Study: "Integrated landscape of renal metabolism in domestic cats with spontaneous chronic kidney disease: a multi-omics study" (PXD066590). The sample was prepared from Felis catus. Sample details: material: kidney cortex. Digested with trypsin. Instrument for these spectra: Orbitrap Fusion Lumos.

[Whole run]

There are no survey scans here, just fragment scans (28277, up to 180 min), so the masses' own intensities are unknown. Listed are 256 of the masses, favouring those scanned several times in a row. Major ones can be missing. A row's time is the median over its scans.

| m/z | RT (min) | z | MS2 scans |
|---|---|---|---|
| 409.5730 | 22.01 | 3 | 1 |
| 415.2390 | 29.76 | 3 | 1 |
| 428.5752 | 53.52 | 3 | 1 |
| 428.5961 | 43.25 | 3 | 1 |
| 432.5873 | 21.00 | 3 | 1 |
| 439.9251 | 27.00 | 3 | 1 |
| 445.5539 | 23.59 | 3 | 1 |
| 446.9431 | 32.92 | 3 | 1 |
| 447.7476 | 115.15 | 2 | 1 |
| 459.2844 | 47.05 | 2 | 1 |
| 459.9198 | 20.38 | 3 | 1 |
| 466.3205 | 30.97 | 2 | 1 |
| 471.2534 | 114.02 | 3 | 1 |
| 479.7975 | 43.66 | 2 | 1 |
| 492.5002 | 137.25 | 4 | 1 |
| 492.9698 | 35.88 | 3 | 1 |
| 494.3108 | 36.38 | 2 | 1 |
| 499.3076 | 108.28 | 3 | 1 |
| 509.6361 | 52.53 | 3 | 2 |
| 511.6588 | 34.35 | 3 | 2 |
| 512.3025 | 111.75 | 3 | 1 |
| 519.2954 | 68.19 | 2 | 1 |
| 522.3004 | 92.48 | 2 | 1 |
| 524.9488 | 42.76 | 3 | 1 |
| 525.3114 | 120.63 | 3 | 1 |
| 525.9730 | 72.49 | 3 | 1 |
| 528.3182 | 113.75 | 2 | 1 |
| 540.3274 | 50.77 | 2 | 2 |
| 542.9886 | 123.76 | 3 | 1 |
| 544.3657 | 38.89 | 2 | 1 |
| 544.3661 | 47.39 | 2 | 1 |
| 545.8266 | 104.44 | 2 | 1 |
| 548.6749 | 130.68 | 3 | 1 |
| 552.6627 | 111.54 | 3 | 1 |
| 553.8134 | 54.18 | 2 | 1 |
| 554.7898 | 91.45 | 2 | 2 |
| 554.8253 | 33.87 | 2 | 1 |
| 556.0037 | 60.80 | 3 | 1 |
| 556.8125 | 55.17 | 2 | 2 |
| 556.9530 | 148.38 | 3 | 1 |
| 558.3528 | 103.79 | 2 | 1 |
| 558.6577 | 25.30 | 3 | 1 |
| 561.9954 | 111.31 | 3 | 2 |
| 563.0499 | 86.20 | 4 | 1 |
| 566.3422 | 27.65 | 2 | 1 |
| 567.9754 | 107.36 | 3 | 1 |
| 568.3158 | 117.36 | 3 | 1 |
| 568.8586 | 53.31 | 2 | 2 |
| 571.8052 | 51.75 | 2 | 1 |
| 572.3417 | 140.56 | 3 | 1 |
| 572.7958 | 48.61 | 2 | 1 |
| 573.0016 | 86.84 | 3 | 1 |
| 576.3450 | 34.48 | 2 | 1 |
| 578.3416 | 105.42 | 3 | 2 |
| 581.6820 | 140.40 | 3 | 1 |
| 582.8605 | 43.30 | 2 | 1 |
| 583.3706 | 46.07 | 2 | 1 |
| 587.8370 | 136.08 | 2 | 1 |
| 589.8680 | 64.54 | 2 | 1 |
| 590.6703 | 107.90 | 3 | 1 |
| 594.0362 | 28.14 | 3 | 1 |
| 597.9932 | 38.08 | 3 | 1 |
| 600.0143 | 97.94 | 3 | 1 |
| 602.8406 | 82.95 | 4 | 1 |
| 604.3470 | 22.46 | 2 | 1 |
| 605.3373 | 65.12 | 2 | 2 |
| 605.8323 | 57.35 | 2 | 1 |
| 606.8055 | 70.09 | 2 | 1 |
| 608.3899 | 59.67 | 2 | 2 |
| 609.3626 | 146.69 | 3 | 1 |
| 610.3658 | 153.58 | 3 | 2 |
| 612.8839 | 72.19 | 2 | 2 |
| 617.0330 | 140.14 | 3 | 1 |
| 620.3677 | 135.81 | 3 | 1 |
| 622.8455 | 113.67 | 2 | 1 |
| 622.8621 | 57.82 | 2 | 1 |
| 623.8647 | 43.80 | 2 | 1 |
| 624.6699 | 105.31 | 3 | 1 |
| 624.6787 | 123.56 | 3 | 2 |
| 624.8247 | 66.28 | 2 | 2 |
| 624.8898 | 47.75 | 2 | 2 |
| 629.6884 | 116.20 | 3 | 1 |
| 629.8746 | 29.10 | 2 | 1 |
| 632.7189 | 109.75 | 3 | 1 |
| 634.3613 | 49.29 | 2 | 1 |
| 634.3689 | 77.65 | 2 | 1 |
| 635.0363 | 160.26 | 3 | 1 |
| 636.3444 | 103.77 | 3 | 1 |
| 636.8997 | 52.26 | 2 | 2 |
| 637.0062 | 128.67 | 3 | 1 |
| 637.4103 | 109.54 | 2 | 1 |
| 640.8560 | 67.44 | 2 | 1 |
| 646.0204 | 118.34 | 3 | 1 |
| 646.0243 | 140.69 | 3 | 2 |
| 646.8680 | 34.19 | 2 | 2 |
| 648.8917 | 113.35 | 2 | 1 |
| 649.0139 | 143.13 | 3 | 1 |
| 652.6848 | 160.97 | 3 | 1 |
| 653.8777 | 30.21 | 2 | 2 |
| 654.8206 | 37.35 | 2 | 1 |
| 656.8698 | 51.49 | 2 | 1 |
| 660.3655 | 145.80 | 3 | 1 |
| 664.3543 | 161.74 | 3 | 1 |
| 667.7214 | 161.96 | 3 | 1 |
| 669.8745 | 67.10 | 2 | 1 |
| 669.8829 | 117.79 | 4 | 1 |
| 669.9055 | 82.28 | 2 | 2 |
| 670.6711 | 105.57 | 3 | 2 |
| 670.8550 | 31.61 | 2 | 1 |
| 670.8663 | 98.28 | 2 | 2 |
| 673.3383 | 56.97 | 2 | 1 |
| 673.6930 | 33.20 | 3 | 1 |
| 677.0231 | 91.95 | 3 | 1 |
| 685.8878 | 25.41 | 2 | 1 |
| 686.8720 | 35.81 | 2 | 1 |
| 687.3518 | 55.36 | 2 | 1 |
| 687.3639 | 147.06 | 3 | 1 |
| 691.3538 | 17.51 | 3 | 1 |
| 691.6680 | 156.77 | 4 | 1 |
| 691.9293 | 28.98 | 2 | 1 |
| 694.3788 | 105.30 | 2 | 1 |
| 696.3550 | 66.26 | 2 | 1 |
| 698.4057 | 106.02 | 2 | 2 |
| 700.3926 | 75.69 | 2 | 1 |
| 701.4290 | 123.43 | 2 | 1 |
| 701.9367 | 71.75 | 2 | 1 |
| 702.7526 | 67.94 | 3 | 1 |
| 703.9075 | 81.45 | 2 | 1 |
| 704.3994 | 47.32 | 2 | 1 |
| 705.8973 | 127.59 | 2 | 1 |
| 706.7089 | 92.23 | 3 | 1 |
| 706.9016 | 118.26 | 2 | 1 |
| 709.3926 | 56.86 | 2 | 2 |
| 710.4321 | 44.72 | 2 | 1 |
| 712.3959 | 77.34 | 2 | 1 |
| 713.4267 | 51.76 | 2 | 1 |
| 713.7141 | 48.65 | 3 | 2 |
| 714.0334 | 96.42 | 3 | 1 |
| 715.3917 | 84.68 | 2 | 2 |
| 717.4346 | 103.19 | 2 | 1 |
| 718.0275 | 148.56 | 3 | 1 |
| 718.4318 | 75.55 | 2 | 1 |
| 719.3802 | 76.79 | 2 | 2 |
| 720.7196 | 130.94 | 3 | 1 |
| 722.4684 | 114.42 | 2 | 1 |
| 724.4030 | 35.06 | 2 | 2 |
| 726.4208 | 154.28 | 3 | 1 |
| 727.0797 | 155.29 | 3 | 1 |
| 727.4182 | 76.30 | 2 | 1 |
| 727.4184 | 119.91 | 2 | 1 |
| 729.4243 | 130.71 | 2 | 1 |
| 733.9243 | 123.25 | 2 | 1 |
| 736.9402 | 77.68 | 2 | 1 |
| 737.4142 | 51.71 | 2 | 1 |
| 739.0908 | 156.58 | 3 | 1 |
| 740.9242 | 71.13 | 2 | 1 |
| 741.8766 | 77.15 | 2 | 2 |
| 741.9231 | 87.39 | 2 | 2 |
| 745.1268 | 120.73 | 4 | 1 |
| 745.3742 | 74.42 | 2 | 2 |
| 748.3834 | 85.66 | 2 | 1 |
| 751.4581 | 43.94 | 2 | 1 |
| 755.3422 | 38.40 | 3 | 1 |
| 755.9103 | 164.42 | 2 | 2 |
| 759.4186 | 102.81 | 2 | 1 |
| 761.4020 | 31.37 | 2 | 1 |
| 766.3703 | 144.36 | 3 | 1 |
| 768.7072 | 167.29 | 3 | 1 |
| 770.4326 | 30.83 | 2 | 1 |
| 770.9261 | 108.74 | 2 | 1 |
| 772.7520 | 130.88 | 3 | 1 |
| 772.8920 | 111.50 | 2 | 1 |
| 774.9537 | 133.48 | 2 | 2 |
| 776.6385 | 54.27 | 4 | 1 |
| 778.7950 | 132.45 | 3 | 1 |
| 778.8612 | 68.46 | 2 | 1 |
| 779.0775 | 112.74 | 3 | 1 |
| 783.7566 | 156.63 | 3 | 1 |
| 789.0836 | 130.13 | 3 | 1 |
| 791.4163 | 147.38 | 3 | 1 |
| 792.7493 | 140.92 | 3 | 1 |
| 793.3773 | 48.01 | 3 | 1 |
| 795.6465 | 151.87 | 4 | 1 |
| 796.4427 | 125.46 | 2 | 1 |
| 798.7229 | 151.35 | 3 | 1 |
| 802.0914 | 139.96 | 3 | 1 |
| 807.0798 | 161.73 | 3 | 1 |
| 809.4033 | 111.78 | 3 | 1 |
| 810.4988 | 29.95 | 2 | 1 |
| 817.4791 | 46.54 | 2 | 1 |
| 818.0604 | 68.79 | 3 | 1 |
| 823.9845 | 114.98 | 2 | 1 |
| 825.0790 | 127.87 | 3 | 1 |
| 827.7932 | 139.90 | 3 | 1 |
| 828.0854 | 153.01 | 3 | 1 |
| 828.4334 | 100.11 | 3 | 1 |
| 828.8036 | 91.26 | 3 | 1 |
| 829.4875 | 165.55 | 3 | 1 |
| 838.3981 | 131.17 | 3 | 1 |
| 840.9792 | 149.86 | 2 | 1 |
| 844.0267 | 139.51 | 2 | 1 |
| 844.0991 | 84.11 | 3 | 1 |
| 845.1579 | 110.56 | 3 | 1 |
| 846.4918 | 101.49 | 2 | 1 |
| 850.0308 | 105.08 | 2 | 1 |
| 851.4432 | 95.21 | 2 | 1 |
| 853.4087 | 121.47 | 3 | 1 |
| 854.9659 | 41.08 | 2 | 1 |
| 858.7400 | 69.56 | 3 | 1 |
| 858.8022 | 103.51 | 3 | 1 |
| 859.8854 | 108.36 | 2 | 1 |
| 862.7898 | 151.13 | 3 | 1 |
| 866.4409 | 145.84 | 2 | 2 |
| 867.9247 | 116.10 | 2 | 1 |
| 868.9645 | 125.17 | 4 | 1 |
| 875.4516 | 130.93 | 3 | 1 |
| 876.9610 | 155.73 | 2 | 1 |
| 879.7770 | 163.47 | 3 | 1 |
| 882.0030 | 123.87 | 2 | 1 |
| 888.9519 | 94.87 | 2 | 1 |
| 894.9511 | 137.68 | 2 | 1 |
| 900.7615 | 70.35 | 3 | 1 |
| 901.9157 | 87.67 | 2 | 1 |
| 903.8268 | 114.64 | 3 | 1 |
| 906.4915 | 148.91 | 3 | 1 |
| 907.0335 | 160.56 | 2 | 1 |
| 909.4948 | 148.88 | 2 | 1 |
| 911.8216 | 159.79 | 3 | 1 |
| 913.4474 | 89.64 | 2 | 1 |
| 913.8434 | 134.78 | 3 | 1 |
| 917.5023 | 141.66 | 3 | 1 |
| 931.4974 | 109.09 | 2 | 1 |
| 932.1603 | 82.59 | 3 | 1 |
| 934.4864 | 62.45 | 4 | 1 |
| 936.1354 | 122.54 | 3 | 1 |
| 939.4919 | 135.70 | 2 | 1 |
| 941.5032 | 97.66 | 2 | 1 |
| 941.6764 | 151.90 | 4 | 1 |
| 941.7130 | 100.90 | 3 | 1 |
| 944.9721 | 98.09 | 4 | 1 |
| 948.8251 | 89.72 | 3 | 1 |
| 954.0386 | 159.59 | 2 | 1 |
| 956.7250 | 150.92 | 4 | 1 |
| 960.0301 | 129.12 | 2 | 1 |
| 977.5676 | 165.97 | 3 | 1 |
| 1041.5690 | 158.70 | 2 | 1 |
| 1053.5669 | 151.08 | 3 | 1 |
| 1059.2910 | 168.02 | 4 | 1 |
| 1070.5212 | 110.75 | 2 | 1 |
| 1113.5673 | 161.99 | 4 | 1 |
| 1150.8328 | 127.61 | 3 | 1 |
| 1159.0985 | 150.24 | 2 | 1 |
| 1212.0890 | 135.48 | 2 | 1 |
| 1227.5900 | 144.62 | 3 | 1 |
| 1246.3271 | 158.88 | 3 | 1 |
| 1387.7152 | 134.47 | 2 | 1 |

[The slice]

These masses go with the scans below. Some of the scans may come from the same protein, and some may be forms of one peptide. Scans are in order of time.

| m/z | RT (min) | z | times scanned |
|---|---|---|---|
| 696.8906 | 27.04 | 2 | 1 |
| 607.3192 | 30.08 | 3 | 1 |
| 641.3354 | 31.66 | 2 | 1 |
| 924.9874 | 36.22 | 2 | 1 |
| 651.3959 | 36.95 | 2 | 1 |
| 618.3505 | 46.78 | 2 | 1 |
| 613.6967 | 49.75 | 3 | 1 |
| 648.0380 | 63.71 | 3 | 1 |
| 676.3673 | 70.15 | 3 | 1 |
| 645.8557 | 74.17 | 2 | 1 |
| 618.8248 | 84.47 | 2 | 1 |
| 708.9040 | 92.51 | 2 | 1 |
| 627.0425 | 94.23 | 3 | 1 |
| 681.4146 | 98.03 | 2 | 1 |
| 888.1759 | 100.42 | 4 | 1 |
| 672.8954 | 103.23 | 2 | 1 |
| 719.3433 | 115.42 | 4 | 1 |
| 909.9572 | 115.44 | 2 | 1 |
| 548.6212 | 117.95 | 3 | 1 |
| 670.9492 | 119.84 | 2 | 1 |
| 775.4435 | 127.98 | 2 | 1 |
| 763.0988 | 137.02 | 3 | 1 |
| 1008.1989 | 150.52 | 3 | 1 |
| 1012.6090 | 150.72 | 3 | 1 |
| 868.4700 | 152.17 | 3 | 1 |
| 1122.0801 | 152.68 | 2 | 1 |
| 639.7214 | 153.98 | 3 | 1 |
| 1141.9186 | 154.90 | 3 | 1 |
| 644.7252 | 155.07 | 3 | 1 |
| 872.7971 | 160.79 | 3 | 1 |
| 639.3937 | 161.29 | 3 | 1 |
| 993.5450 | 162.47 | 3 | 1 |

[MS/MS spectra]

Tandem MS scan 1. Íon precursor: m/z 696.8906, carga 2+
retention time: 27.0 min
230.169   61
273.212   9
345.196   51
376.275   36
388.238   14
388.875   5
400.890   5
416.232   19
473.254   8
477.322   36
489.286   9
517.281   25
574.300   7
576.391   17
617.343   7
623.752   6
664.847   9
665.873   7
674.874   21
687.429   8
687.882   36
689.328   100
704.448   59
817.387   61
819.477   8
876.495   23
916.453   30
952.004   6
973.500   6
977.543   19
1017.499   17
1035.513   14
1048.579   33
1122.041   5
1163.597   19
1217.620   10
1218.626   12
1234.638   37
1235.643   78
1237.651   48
Identified fragments:
  689.328 b5
  817.387 b6
  230.169 tag ion
  704.448 y4
  345.196 b1
  477.322 y2
  376.275 y1
  687.882 prec-H2O++
  1048.579 y8
  916.453 b7
  517.281 b3
  876.495 y6
  416.232 b2
  977.543 y7
  576.391 y3
  1017.499 b8
  388.238 a2
  819.477 y5
  574.300 b4
Shortlist:
#1 (+229.16)-DATGDQVTK(+229.16) 99%
From: Isocitrate dehydrogenase [NADP] (IDH1, A0ABI7YFB6)

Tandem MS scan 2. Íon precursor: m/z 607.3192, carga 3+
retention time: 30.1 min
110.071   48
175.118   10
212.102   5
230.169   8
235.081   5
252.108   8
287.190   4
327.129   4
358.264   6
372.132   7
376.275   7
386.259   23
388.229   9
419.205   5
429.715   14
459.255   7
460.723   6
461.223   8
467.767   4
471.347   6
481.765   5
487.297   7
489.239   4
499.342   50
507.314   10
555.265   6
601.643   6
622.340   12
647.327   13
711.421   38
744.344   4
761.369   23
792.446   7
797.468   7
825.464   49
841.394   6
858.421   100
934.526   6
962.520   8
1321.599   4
Identified fragments:
  858.421 y8
  499.342 b3
  825.464 b6
  110.071 imm H
  711.421 b5
  386.259 b2
  761.369 y7
  429.715 y8++
  647.327 y6
  175.118 y1
  388.229 y4
  230.169 tag ion
  962.520 b7
  252.108 int NH
  797.468 a6
  487.297 y5
  372.132 int PNC(+57.02)
  934.526 a7
  471.347 a3
  358.264 a2
  841.394 y8-NH3
  601.643 prec-NH3+++
  555.265 y10++
  481.765 b7++
  212.102 int PN
  287.190 b1
  744.344 y7-NH3
  327.129 int PDN
  1321.599 y12
Shortlist:
#1 (+229.16)-GVIPDNHPNC(+57.02)VAAAR 99%
From: 2-hydroxyacyl-CoA lyase (HACL1, A0ABI7ZXF7)

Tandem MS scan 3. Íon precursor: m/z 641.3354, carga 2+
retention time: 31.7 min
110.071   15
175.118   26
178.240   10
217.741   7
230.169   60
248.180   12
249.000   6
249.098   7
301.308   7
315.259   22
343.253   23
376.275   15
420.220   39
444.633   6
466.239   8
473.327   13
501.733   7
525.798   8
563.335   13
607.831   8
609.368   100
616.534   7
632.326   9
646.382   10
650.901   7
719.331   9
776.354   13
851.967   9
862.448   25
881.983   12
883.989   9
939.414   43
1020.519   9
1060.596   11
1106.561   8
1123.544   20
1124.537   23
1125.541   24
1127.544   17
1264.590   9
Identified fragments:
  230.169 tag ion
  939.414 y9
  420.220 y4
  175.118 y1
  862.448 b6
  343.253 b1
  315.259 a1
  563.335 b3
  776.354 y8
  632.326 prec-H2O++
  1020.519 b8
  719.331 y7
Shortlist:
#1 (+229.16)-IYGPSDSASR 99%
From: PSI domain-containing protein (PLXDC2, A0ABI7XJD0)

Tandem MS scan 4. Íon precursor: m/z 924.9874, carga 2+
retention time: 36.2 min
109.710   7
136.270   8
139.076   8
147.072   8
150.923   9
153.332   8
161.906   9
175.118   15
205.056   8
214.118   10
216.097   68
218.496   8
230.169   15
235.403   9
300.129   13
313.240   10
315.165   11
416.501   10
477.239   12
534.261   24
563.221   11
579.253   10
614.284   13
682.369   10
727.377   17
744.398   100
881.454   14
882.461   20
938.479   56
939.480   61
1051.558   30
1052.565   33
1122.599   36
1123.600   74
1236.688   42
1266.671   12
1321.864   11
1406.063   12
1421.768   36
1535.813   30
Identified fragments: nothing assigned
Shortlist: no peptide assigned

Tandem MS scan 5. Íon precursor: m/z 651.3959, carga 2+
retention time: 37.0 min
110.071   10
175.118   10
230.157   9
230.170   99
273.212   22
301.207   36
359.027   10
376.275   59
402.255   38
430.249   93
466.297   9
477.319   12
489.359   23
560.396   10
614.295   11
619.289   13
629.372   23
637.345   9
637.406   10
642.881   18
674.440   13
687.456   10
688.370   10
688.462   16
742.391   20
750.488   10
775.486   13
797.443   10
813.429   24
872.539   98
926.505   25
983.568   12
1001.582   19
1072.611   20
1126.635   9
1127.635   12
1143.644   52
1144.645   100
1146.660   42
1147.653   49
Identified fragments:
  230.170 tag ion
  872.539 y6
  430.249 b2
  376.275 y1
  402.255 a2
  301.207 b1
  926.505 b7
  813.429 b6
  489.359 y2
  273.212 a1
  742.391 b5
  1001.582 y7
  642.881 prec-NH3++
  674.440 y4
  775.486 y5
  983.568 y7-H2O
  560.396 y3
Shortlist:
#1 (+229.16)-AEPTNALK(+229.16) 99%
From: PYD and CARD domain containing (PYCARD, A0ABI7YZT8)

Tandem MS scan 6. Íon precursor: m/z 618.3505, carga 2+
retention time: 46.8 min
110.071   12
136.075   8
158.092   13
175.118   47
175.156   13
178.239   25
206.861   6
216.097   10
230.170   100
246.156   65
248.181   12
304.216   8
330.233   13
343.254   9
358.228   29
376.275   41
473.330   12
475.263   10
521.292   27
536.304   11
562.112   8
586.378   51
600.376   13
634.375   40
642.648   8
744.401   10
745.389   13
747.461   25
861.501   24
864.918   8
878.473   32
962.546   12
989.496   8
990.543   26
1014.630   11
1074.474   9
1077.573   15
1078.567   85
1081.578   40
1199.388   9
Identified fragments:
  230.170 tag ion
  246.156 y2
  175.118 y1
  634.375 b3
  878.473 y7
  358.228 b1
  521.292 b2
  990.543 b6
  747.461 b4
  861.501 b5
  330.233 a1
  158.092 y1-NH3
  962.546 a6
  136.075 imm Y
Shortlist:
#1 (+229.16)-QYILNEAR 99%
From: LYR motif containing 1 (LYRM1, A0ABI7YV55)

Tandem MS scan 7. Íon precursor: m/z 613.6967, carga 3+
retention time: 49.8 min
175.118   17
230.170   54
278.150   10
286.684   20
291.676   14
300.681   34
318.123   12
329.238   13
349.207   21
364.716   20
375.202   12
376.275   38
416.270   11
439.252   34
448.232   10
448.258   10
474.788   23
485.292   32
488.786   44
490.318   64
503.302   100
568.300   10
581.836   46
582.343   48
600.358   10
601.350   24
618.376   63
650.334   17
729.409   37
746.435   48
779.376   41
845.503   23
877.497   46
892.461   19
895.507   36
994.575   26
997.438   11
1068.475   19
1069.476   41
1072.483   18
Identified fragments:
  503.302 b3
  490.318 y2
  618.376 y3
  230.170 tag ion
  582.343 b4-H2O
  746.435 y4
  877.497 b7-H2O
  376.275 y1
  729.409 y4-NH3
  895.507 b7
  485.292 b3-H2O
  994.575 b8
  601.350 y3-NH3
  845.503 y5
  329.238 b1
  416.270 b2
  600.358 b4
Shortlist:
#1 (+229.16)-VSSPPPTVVQQNK(+229.16) 99%
From: Tensin 1 (TNS1, A0ABI7Y9K7)

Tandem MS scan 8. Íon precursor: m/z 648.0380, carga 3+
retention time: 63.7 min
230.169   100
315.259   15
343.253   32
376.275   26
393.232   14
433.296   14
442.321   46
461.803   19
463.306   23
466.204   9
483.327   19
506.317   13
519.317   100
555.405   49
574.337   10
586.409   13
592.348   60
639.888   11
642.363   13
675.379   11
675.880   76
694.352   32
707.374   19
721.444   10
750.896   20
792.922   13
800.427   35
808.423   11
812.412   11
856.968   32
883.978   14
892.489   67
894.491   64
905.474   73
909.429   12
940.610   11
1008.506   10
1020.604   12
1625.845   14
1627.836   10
Identified fragments:
  230.169 tag ion
  519.317 b7++
  675.880 b10++
  905.474 y6
  592.348 y3
  555.405 b3
  442.321 b2
  800.427 y12++
  343.253 b1
  694.352 y10++
  376.275 y1
  463.306 y2
  750.896 y11++
  707.374 y4
  461.803 b6++
  315.259 a1
  642.363 prec-NH3+++
  1020.604 b7-NH3
  808.423 y5
  574.337 y3-H2O
Shortlist:
#1 (+229.16)-LVIPNRDPTDESK(+229.16) 99%
From: Tensin 1 (TNS1, A0ABI7Y9K7)

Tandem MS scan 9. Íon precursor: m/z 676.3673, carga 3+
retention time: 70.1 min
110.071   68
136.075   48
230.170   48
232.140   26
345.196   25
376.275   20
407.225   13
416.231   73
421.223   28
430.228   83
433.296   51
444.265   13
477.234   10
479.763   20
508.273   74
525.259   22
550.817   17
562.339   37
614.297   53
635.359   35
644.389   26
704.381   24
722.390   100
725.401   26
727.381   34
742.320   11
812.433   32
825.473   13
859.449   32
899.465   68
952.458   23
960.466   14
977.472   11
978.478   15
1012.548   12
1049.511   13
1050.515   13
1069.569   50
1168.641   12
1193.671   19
Identified fragments:
  722.390 b4
  430.228 b5++
  508.273 b7++
  110.071 imm H
  899.465 y6
  433.296 y2
  1069.569 y8
  230.170 tag ion
  136.075 imm Y
  562.339 y3
  635.359 b3
  812.433 y5
  859.449 b5
  421.223 b5-H2O++
  725.401 y4
  704.381 b4-H2O
  376.275 y1
  479.763 b6++
  1168.641 y9
  1012.548 y7
Shortlist:
#1 (+229.16)-IYESHVGISSYEGK(+229.16) 99%
From: 1,4-alpha-glucan-branching enzyme (GBE1, Q6T308)

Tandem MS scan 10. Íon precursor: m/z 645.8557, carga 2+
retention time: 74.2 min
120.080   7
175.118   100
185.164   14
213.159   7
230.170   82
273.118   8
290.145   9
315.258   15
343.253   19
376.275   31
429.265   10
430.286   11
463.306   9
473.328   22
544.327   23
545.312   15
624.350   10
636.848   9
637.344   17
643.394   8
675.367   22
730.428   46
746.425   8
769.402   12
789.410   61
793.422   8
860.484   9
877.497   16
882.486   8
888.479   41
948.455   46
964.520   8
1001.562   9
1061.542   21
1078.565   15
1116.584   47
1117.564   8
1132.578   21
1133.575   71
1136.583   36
Identified fragments:
  175.118 y1
  230.170 tag ion
  789.410 b5
  1116.584 b8
  948.455 y8
  888.479 b6
  544.327 b3
  675.367 b4
  343.253 b1
  637.344 prec-NH3++
  315.258 a1
  185.164 int VI-CO
  430.286 b2
  636.848 prec-H2O++
  290.145 y2
  860.484 a6
  1001.562 b7
  273.118 y2-NH3
  213.159 int VI
Shortlist:
#1 (+229.16)-LSNMNVIDR 99%
From: Aminopeptidase (NPEPPS, A0ABI7XWW4)

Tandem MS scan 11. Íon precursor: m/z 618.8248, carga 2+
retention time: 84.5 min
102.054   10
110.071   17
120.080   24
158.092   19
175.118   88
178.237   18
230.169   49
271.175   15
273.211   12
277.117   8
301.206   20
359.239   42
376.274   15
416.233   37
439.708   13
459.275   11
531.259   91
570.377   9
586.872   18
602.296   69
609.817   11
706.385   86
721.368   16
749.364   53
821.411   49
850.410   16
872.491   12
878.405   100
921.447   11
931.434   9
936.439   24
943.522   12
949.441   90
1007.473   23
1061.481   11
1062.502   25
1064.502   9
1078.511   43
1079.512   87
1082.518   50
Identified fragments:
  878.405 b6
  531.259 b3
  949.441 b7
  175.118 y1
  706.385 y6
  602.296 b4
  749.364 b5
  230.169 tag ion
  821.411 y7
  359.239 y3
  416.233 b2
  936.439 y8
  120.080 imm F
  301.206 b1
  158.092 y1-NH3
  850.410 a6
  721.368 a5
  271.175 y2-NH3
  273.211 a1
  921.447 a7
  609.817 prec-H2O++
  102.054 imm E
  931.434 b7-H2O
  277.117 int FE
Shortlist:
#1 (+229.16)-ADDAFEALR 99%
From: Elongin B (ELOB, A0ABI7WK18)

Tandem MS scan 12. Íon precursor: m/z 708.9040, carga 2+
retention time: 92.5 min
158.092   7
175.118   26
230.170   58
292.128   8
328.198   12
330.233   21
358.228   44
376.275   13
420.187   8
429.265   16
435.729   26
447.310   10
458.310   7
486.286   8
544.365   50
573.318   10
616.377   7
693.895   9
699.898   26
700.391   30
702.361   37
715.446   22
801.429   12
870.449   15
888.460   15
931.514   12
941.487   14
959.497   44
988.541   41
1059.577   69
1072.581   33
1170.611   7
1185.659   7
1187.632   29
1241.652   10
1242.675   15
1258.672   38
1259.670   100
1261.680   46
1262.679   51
Identified fragments:
  1059.577 y11
  230.170 tag ion
  959.497 b8
  358.228 b1
  988.541 y10
  702.361 b5
  1072.581 b9
  700.391 prec-NH3++
  175.118 y1
  699.898 prec-H2O++
  715.446 y7
  330.233 a1
  429.265 b2
  888.460 b7
  870.449 b7-H2O
  941.487 b8-H2O
  801.429 b6
  328.198 y3-NH3
  931.514 y9
  573.318 b4
  486.286 b3
  1185.659 b10
  158.092 y1-NH3
  458.310 y4
  616.377 y6
Shortlist:
#1 (+229.16)-QAGSEVSALLGR 99%
From: ATP synthase subunit beta (ATP5F1B, A0ABI7XJT4)

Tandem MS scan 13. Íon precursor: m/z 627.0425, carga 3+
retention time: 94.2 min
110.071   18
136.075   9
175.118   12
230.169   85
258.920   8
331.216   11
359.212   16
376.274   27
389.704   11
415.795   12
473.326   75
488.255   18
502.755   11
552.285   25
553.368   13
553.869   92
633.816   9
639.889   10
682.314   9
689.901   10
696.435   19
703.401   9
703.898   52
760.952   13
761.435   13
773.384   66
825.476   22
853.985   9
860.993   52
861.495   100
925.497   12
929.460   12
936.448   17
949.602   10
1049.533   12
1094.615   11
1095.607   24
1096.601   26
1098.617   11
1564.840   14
Identified fragments:
  553.869 y5++
  230.169 tag ion
  473.326 y2
  773.384 b5
  703.898 b8++
  376.274 y1
  696.435 y8++
  488.255 b2
  936.448 b6
  359.212 b1
  760.952 y9++
  415.795 y3++
  1049.533 b7
  331.216 a1
  639.889 y7++
  136.075 imm Y
Shortlist:
#1 (+229.16)-EELGDYLK(+229.16)PK(+229.16) 99%
From: Large ribosomal subunit protein mL46 (MRPL46, A0ABI7XL13)

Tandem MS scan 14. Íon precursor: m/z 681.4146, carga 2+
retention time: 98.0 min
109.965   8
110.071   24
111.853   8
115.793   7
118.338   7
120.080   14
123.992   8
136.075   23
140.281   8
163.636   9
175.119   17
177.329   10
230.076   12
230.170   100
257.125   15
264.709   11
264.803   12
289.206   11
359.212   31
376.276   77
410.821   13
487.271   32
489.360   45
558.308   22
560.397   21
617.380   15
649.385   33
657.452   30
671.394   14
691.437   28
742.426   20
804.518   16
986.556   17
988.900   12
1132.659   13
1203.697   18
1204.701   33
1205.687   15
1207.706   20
Identified fragments:
  230.170 tag ion
  376.276 y1
  489.360 y2
  487.271 b2
  359.212 b1
  691.437 y4
  558.308 b3
  742.426 b5
  986.556 b7
  804.518 y5
  671.394 b4
Shortlist:
#1 (+229.16)-EQAIAMLK(+229.16) 99%
From: a variant or close relative of Tensin 1 (TNS1, A0ABI7Y9K7)

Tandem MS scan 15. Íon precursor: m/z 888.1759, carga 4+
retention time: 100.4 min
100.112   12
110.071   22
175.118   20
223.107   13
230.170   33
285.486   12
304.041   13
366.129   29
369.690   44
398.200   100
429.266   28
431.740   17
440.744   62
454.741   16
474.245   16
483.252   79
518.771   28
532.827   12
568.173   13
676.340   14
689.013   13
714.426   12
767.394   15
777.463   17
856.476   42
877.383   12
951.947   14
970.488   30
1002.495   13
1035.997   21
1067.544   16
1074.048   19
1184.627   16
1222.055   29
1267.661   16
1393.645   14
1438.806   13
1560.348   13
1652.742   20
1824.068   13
Identified fragments:
  398.200 b6++
  483.252 b8++
  369.690 b5++
  230.170 tag ion
  1222.055 y23++
  429.266 b2
  518.771 b9++
  110.071 imm H
  1035.997 y19++
  175.118 y1
  1652.742 y15
  474.245 b8-H2O++
  454.741 b7++
  1393.645 y13
  951.947 y17++
  714.426 y7
Shortlist:
#1 (+229.16)-AQHGDGLGAAGGEEPAHIC(+57.02)VEC(+57.02)GEGFVQGAALR 90%
From: C2H2-type domain-containing protein (ZNF787, A0ABI8A6X2)

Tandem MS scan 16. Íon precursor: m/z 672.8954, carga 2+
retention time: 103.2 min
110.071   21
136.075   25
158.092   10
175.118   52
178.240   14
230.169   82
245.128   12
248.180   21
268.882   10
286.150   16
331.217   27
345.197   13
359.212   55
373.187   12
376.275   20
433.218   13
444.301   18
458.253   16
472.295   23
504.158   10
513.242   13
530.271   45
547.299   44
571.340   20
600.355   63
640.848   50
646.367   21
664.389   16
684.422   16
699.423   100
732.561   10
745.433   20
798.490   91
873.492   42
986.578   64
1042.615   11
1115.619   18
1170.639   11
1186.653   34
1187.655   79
Identified fragments:
  699.423 b4
  798.490 b5
  230.169 tag ion
  986.578 y8
  600.355 b3
  359.212 b1
  175.118 y1
  530.271 y4-NH3
  547.299 y4
  873.492 y7
  331.217 a1
  472.295 b2
  646.367 y5
  745.433 y6
  444.301 a2
  286.150 y2-NH3
  433.218 y3-NH3
  373.187 int PFQ
  245.128 int PF
  1042.615 b7
  158.092 y1-NH3
Shortlist:
#1 (+229.16)-EIQVVPFQR 99%
From: Inositol-1-monophosphatase (IMPA1, A0ABI7W7E2)

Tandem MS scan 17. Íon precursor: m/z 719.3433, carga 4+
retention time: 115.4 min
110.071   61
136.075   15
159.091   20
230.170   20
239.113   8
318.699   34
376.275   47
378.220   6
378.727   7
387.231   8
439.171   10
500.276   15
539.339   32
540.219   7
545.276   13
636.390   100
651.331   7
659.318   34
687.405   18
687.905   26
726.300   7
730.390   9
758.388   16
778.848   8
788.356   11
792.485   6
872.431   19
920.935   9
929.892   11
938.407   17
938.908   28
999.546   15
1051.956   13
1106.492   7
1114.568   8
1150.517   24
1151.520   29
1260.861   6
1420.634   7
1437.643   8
Identified fragments:
  636.390 y3
  110.071 imm H
  376.275 y1
  318.699 y3++
  659.318 b4
  539.339 y2
  1151.520 b8 M+1
  938.908 b13++ M+1
  1150.517 b8
  159.091 imm W
  230.170 tag ion
  872.431 b6
  938.407 b13++
  758.388 b5
  999.546 y6
  136.075 imm Y
  500.276 y6++
  545.276 b3
  929.892 b13-NH3++
  439.171 int HWD
  730.390 a5
  1437.643 b10
  387.231 y4++
  778.848 b11-H2O++
  239.113 int TH
  1114.568 y7
  540.219 int DWTH
Shortlist:
#1 (+229.16)-EGENVNYDWTHWDPEHPYK(+229.16) 99%
From: 1,4-alpha-glucan-branching enzyme (GBE1, Q6T308)

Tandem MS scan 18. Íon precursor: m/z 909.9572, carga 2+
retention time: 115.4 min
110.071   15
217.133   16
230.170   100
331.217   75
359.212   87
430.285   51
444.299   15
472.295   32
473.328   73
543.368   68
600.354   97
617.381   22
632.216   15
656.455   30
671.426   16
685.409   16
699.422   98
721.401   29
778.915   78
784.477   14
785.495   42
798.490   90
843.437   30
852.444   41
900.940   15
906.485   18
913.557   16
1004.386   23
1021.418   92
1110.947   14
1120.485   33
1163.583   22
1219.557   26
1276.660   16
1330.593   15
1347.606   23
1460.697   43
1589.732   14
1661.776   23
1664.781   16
Relative to scan 16, the neutral mass is about 474.12 Da heavier. Shared peaks include that scan's b1, b2, b3, b4 and b5. Shifted by that mass: scan 16's y4 to 1021.418 (y8 here), y5 to 1120.485 (y9 here), y6 to 1219.557 (y10 here), y7 to 1347.606 (y11 here), y8 to 1460.697 (y12 here).
Identified fragments:
  230.170 tag ion
  699.422 b4
  600.354 b3
  1021.418 y8
  798.490 b5
  359.212 b1
  778.915 b11++
  331.217 a1
  1460.697 y12
  1120.485 y9
  472.295 b2
  843.437 b12++
  721.401 b10++
  1219.557 y10
  1347.606 y11
  1004.386 y8-NH3
  671.426 a4
  632.216 y5-NH3
  1330.593 y11-NH3
  444.299 a2
Shortlist:
#1 (+229.16)-EIQVVPFQRDDED 99%
From: Inositol-1-monophosphatase (IMPA1, A0ABI7W7E2)

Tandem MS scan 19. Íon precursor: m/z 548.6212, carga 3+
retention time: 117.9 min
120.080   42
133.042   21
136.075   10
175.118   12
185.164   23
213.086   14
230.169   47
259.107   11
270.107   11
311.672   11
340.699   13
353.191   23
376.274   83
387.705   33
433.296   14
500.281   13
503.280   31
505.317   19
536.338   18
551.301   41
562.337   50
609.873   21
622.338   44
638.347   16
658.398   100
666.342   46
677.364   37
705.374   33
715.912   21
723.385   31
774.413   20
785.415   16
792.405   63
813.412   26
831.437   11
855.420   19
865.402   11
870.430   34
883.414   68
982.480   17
Identified fragments:
  376.274 y1
  562.337 y3
  230.169 tag ion
  666.342 b3
  120.080 imm F
  677.364 y4
  870.430 b5
  503.280 b2
  813.412 b4
  774.413 y5
  505.317 y2
  785.415 a4
  638.347 a3
  270.107 int GPD
  831.437 y6
  136.075 imm Y
Shortlist:
#1 (+229.16)-WSYFGPDGEK(+229.16) 99%
From: Carbonic anhydrase (CA12, A0ABI7ZJ38)

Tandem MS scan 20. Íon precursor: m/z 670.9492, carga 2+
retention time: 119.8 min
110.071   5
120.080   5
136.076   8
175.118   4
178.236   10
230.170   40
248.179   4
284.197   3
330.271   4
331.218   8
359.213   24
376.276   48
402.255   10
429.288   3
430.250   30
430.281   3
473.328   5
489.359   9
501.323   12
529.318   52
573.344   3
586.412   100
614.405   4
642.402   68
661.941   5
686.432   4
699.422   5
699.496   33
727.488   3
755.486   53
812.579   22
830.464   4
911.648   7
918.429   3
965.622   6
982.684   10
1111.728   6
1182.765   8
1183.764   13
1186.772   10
Identified fragments:
  586.412 y3
  642.402 b4
  755.486 b5
  529.318 b3
  376.276 y1
  230.170 tag ion
  699.496 y4
  430.250 b2
  359.213 b1
  812.579 y5
  501.323 a3
  982.684 y7
  402.255 a2
  489.359 y2
  331.218 a1
  911.648 y6
  965.622 b7
  661.941 prec-H2O++
  614.405 a4
  727.488 a5
  284.197 int AVI
Shortlist:
#1 (+229.16)-EAVILPIK(+229.16) 99%
From: vesicle-fusing ATPase (VPS4B, A0ABI7X8V3)

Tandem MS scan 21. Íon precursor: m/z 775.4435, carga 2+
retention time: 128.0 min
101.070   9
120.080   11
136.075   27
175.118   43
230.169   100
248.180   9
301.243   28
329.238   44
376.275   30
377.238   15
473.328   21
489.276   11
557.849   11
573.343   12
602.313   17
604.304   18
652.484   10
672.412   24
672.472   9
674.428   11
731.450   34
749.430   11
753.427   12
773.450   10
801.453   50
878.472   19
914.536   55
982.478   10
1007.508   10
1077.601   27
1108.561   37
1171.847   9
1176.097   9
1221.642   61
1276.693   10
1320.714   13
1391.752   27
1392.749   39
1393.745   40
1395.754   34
Identified fragments:
  230.169 tag ion
  1221.642 y10
  914.536 b6
  801.453 b5
  329.238 b1
  175.118 y1
  1108.561 y9
  301.243 a1
  136.075 imm Y
  1077.601 b7
  672.412 b4
  878.472 y7
  749.430 y6
  1276.693 b9
  1007.508 y8
  101.070 imm Q
Shortlist:
#1 (+229.16)-VLTEELYQAVR 99%
From: PYD and CARD domain containing (PYCARD, A0ABI7YZT8)

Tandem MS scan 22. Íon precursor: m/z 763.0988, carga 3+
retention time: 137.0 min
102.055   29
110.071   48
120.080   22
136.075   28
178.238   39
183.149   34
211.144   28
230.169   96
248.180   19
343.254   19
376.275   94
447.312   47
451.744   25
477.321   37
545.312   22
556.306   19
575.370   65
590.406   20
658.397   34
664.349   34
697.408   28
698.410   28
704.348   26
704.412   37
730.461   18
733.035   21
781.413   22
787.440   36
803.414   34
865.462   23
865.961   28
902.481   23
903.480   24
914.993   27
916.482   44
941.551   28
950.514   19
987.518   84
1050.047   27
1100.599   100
Identified fragments:
  1100.599 b8
  230.169 tag ion
  376.275 y1
  987.518 b7
  575.370 y4
  447.312 y2
  916.482 b6
  704.412 y5
  787.440 b5
  658.397 b4
  102.055 imm E
  545.312 b3
Shortlist:
#1 (+229.16)-SVELEEALPLTTAEGAAK(+229.16) 99%
From: H15 domain-containing protein (H1-10, A0ABI7WWL9)

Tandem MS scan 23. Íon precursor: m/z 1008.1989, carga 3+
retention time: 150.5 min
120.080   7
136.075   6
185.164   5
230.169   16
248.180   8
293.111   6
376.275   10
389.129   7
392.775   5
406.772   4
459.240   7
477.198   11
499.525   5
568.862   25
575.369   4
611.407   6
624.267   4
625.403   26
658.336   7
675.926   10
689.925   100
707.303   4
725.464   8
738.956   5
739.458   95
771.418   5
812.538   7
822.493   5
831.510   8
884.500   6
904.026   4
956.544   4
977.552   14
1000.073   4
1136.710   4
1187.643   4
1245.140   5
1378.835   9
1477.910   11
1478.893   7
Identified fragments:
  689.925 b9++
  739.458 b10++
  625.403 b8++
  568.862 b7++
  230.169 tag ion
  977.552 b14++
  1477.910 b10
  477.198 int PSYE
  1378.835 b9
  120.080 imm F
  389.129 int TGDD
  812.538 b4
  136.075 imm Y
  293.111 int YE
  822.493 b12-H2O++
  1245.140 b19++
  904.026 b13-H2O++
  1136.710 b7
  406.772 b4++
  624.267 int PSYEF
  1187.643 b18++
Shortlist:
#1 (+229.16)-K(+229.16)GPAPLNLEVPSYEFTGDDM(+15.99)VIVG 90%
From: Cytochrome b-c1 complex subunit Rieske, mitochondrial (UQCRFS1, A0ABI7W692)

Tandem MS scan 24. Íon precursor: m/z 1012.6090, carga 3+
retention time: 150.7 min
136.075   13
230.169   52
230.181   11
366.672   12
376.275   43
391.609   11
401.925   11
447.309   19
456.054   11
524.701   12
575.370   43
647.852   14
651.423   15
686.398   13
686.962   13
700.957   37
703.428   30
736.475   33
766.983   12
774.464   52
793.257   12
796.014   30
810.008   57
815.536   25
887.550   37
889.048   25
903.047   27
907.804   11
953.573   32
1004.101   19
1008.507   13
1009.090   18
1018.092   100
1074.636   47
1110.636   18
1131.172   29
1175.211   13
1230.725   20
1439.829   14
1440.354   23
Identified fragments: nothing assigned
Shortlist: no reliable match

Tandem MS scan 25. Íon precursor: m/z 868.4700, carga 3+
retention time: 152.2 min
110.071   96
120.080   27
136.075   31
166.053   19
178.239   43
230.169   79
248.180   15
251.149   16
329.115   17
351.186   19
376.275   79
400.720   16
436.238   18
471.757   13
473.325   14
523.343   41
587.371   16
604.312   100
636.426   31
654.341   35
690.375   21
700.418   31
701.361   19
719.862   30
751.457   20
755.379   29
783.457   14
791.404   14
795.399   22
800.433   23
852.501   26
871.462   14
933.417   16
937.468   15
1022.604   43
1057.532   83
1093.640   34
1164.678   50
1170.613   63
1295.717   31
Identified fragments:
  604.312 b4
  110.071 imm H
  1057.532 b9
  230.169 tag ion
  376.275 y1
  1170.613 b10
  1164.678 y9
  1022.604 y7
  523.343 y2
  654.341 b11++
  1093.640 y8
  636.426 y3
  1295.717 y10
  719.862 b12++
  755.379 b13++
  120.080 imm F
  852.501 y5
  800.433 b6
  751.457 y4
  701.361 b5
  251.149 int LH
  871.462 b7
Shortlist:
#1 (+229.16)-ASTDPVAADLHMAAGLTDIFK(+229.16) as its M+1 isotope 99%
From: Coiled-coil domain containing 127 (CCDC127, A0ABI7VQK9)

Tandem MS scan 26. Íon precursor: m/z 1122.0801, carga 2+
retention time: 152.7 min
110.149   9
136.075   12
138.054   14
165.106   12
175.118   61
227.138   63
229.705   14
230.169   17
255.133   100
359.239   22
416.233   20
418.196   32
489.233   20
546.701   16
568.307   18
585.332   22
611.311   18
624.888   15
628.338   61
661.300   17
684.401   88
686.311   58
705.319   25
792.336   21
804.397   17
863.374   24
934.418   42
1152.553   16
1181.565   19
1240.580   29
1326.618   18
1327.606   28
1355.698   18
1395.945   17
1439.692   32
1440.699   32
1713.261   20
Identified fragments:
  684.401 y6
  175.118 y1
  934.418 b7
  863.374 b6
  585.332 y5
  359.239 y3
  792.336 b5
  416.233 b2
  568.307 y5-NH3
  230.169 tag ion
Shortlist:
#1 (+229.16)-GEC(+57.02)SEAALAAALADVPELAR 90%
From: 1,4-alpha-glucan-branching enzyme (GBE1, Q6T308)

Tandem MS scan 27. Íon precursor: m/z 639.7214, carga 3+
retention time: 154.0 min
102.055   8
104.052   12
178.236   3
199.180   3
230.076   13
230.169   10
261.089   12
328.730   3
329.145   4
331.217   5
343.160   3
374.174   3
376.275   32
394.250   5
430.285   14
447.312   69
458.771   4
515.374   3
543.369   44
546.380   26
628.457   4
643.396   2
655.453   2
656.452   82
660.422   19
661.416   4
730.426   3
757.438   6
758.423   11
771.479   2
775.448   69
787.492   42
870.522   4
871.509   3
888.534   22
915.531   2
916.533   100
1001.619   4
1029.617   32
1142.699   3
Identified fragments:
  916.533 b6
  656.452 b4
  447.312 y2
  775.448 y5
  543.369 b3
  787.492 b5
  376.275 y1
  1029.617 b7
  546.380 y3
  888.534 y6
  660.422 y4
  430.285 b2
  230.076 int N(+0.98)N
  104.052 imm M
  261.089 int ME
  758.423 y5-NH3
  230.169 tag ion
  102.055 imm E
  331.217 b1
  1001.619 y7
  628.457 a4
  329.145 int N(+0.98)NV
  374.174 int IME
  515.374 a3
  871.509 y6-NH3
  1142.699 b8
  343.160 int IN(+0.98)N
  643.396 y4-NH3
Shortlist:
#1 (+229.16)-TVLIMELIN(+0.98)NVAK(+229.16) 85%
#2 (+229.16)-TVLIMELINN(+0.98)VAK(+229.16) 10%
Localization is not certain.
From: ATP synthase subunit beta (ATP5F1B, A0ABI7XJT4)

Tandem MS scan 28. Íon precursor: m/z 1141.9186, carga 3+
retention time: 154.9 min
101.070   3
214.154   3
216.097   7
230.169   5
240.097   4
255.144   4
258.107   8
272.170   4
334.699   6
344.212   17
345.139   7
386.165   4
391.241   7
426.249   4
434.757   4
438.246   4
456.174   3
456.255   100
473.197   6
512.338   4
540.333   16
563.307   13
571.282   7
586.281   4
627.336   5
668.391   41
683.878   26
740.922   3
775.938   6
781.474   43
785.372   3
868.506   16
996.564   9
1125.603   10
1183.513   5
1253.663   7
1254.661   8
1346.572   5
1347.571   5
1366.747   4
Identified fragments:
  456.255 y4
  781.474 b5
  668.391 b4
  344.212 b1
  540.333 b3
  868.506 b6
  1125.603 b8
  996.564 b7
  1254.661 b9 M+1
  258.107 int QE
  1253.663 b9
  216.097 int SQ
  345.139 int SQE
  571.282 y5
  473.197 int SQEQ
  1347.571 y11 M+1
  1346.572 y11
  230.169 tag ion
  1183.513 y10
  272.170 y2
  1366.747 b10
  255.144 y2-NH3
  512.338 a3
  438.246 y4-H2O
  240.097 int QE-H2O
  386.165 int QEQ
  101.070 imm Q
  785.372 y7
Shortlist:
#1 (+229.16)-NPVQISQEQLLALETALYC(+57.02)THVDDPSPR 99%
From: Carbonic anhydrase (CA12, A0ABI7ZJ38)

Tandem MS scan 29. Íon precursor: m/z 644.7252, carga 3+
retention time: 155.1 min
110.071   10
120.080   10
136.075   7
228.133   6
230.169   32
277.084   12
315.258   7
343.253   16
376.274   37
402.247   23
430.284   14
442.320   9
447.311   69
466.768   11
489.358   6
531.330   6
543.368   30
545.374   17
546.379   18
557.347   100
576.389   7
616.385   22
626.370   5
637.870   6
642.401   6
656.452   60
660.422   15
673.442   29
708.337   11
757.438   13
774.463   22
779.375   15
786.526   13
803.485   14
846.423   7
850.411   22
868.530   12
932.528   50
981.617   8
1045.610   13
Relative to scan 27, the neutral mass is about 15.01 Da heavier. Recurring here: scan 27's b2, b3, b4, y1, y2, y3 and y4.
Identified fragments:
  447.311 y2
  656.452 b4
  932.528 b6
  376.274 y1
  230.169 tag ion
  543.368 b3
  774.463 y5
  546.379 y3
  660.422 y4
  803.485 b5
  430.284 b2
  1045.610 b7
  757.438 y5-NH3
  868.530 b6-CH4SO
  277.084 int M(+15.99)E
  981.617 b7-CH4SO
  228.133 int IN
Shortlist:
#1 (+229.16)-TVLIM(+15.99)ELINNVAK(+229.16) 99%
From: ATP synthase subunit beta (ATP5F1B, A0ABI7XJT4)

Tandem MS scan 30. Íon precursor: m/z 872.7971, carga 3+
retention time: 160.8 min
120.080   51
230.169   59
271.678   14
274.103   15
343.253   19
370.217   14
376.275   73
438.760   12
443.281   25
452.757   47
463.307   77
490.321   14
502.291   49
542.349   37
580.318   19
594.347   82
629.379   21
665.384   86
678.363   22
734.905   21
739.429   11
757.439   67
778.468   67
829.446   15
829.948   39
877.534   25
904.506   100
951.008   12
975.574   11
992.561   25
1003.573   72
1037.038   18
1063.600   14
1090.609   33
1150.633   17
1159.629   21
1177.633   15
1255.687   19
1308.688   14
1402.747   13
Identified fragments:
  904.506 b6
  665.384 y4
  594.347 y3
  463.307 y2
  376.275 y1
  1003.573 b7
  757.439 b5
  778.468 y5
  230.169 tag ion
  120.080 imm F
  542.349 b3
  1090.609 b8
  877.534 y6
  992.561 y7
  443.281 b2
  629.379 b4
  1159.629 b9-H2O
  1150.633 y9
  1177.633 b9
  274.103 int SAD
  1308.688 b10
  1063.600 y8
  739.429 b5-H2O
  975.574 a7
Shortlist:
#1 (+229.16)-NVVSQFVSSMSASADVLAMSK(+229.16) 99%
From: Cytochrome b-c1 complex subunit Rieske, mitochondrial (UQCRFS1, A0ABI7W692)

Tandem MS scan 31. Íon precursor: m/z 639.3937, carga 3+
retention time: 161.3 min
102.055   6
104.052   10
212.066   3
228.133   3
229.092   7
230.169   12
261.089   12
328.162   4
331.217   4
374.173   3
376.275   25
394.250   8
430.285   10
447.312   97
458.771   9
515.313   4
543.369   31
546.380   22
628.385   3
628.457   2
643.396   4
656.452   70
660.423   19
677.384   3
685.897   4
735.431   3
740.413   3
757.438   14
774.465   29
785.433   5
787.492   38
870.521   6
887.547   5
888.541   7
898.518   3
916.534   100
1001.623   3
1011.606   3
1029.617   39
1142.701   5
Relative to scan 27, the neutral mass is about 0.98 Da lighter. The peaks in common include that scan's b5, b6, b7, b8, y1, y2, y3 and y4. Moved by the same mass: that scan's y5 to 774.465, y6 to 887.547.
Identified fragments:
  916.534 b6
  447.312 y2
  656.452 b4
  1029.617 b7
  787.492 b5
  543.369 b3
  774.465 y5
  376.275 y1
  546.380 y3
  660.423 y4
  757.438 y5-NH3
  230.169 tag ion
  261.089 int ME
  104.052 imm M
  430.285 b2
  888.541 a6
  229.092 int NN
  102.055 imm E
  870.521 y6-NH3
  887.547 y6
  1142.701 b8
  643.396 y4-NH3
  328.162 int NNV
  331.217 b1
  228.133 int IN
  898.518 b6-H2O
  1001.623 a7
  374.173 int IME
  1011.606 b7-H2O
  735.431 y11-NH3++
  628.457 a4
Shortlist:
#1 (+229.16)-TVLIMELINNVAK(+229.16) 99%
From: ATP synthase subunit beta (ATP5F1B, A0ABI7XJT4)

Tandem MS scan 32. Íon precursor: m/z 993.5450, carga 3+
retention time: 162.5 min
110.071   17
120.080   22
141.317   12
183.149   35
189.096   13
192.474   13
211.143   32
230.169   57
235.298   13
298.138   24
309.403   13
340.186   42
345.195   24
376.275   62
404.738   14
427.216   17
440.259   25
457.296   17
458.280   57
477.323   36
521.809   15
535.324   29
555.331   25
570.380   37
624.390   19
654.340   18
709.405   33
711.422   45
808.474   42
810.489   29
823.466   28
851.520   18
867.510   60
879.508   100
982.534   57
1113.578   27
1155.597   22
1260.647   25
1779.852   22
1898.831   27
Identified fragments:
  879.508 b7
  376.275 y1
  867.510 y6
  230.169 tag ion
  458.280 b2
  982.534 y7
  711.422 y4
  808.474 b6
  340.186 int PLE
  477.323 y2
  183.149 int LP-CO
  709.405 b5
  211.143 int LP
  810.489 y5
  535.324 int PPGVAL
  1113.578 y8
  1260.647 y9
  555.331 b3
  345.195 b1
  120.080 imm F
  624.390 y3
  654.340 int PLESNL
  851.520 a7
  427.216 int PLES
Shortlist:
#1 (+229.16)-DLPPGVALPLESNLAFMN(+0.98)GVSFTK(+229.16) as its M+2 isotope 90%
From: CAF17 C-terminal domain-containing protein (IBA57, A0ABI7ZZ04)

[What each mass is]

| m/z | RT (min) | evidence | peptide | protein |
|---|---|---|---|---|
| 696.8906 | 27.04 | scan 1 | (+229.16)-DATGDQVTK(+229.16) | IDH1 |
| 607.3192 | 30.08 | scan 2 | (+229.16)-GVIPDNHPNC(+57.02)VAAAR | HACL1 |
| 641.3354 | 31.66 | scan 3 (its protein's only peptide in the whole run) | (+229.16)-IYGPSDSASR | PLXDC2 (rests on one peptide) |
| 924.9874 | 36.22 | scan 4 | no label | - |
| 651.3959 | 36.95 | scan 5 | (+229.16)-AEPTNALK(+229.16) | PYCARD |
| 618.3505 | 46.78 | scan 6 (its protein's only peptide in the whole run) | (+229.16)-QYILNEAR | LYRM1 (rests on one peptide) |
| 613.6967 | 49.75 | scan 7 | (+229.16)-VSSPPPTVVQQNK(+229.16) | TNS1 |
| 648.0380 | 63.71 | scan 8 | (+229.16)-LVIPNRDPTDESK(+229.16) | TNS1 |
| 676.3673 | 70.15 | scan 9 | (+229.16)-IYESHVGISSYEGK(+229.16) | GBE1 |
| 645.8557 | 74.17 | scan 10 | (+229.16)-LSNMNVIDR | NPEPPS |
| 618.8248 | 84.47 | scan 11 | (+229.16)-ADDAFEALR | ELOB |
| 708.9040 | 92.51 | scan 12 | (+229.16)-QAGSEVSALLGR | ATP5F1B |
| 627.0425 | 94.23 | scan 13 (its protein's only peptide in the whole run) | (+229.16)-EELGDYLK(+229.16)PK(+229.16) | MRPL46 (rests on one peptide) |
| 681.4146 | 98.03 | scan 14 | (+229.16)-EQAIAMLK(+229.16) | a variant or close relative of TNS1 |
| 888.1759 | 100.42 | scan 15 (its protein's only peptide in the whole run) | (+229.16)-AQHGDGLGAAGGEEPAHIC(+57.02)VEC(+57.02)GEGFVQGAALR | ZNF787 (rests on one peptide) |
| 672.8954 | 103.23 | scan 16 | (+229.16)-EIQVVPFQR | IMPA1 |
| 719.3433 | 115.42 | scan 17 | (+229.16)-EGENVNYDWTHWDPEHPYK(+229.16) | GBE1 |
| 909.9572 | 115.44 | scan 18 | (+229.16)-EIQVVPFQRDDED | IMPA1 |
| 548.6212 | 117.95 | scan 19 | (+229.16)-WSYFGPDGEK(+229.16) | CA12 |
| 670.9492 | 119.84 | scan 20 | (+229.16)-EAVILPIK(+229.16) | VPS4B |
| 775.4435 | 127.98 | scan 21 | (+229.16)-VLTEELYQAVR | PYCARD |
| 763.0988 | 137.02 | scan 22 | (+229.16)-SVELEEALPLTTAEGAAK(+229.16) | H1-10 |
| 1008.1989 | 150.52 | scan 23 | (+229.16)-K(+229.16)GPAPLNLEVPSYEFTGDDM(+15.99)VIVG | UQCRFS1 |
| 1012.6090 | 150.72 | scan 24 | no label | - |
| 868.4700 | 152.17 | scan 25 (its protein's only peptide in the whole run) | (+229.16)-ASTDPVAADLHMAAGLTDIFK(+229.16) as its M+1 isotope | CCDC127 (rests on one peptide) |
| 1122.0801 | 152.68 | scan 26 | (+229.16)-GEC(+57.02)SEAALAAALADVPELAR | GBE1 |
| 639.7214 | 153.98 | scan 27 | (+229.16)-TVLIMELIN(+0.98)NVAK(+229.16) (site uncertain) | ATP5F1B |
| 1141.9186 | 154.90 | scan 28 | (+229.16)-NPVQISQEQLLALETALYC(+57.02)THVDDPSPR | CA12 |
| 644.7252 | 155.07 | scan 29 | (+229.16)-TVLIM(+15.99)ELINNVAK(+229.16) | ATP5F1B |
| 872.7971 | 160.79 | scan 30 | (+229.16)-NVVSQFVSSMSASADVLAMSK(+229.16) | UQCRFS1 |
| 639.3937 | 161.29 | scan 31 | (+229.16)-TVLIMELINNVAK(+229.16) | ATP5F1B |
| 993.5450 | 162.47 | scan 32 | (+229.16)-DLPPGVALPLESNLAFMN(+0.98)GVSFTK(+229.16) as its M+2 isotope | IBA57 |

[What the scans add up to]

- Scans 5 and 21: 2 peptides of PYD and CARD domain containing (PYCARD, A0ABI7YZT8). These scans cover residues 140-158 of its 195 residues.
- Scans 7, 8 and 14: 3 peptides of Tensin 1 (TNS1, A0ABI7Y9K7) or of its close relatives.
- Scans 9, 17 and 26: 3 peptides of 1,4-alpha-glucan-branching enzyme (GBE1, Q6T308). These scans cover residues 8-27, 164-182 and 196-209 of its 699 residues.
- Scans 12, 27, 29 and 31: 2 peptides of ATP synthase subunit beta (ATP5F1B, A0ABI7XJT4). These scans cover residues 213-225 and 313-324 of its 528 residues.
- Scans 16 and 18: 2 peptides of Inositol-1-monophosphatase (IMPA1, A0ABI7W7E2). These scans cover residues 305-317 of its 317 residues.
- Scans 19 and 28: 2 peptides of Carbonic anhydrase (CA12, A0ABI7ZJ38). These scans cover residues 31-40 and 240-267 of its 354 residues.
- Scans 23 and 30: 2 peptides of Cytochrome b-c1 complex subunit Rieske, mitochondrial (UQCRFS1, A0ABI7W692). These scans cover residues 131-151 and 251-274 of its 274 residues.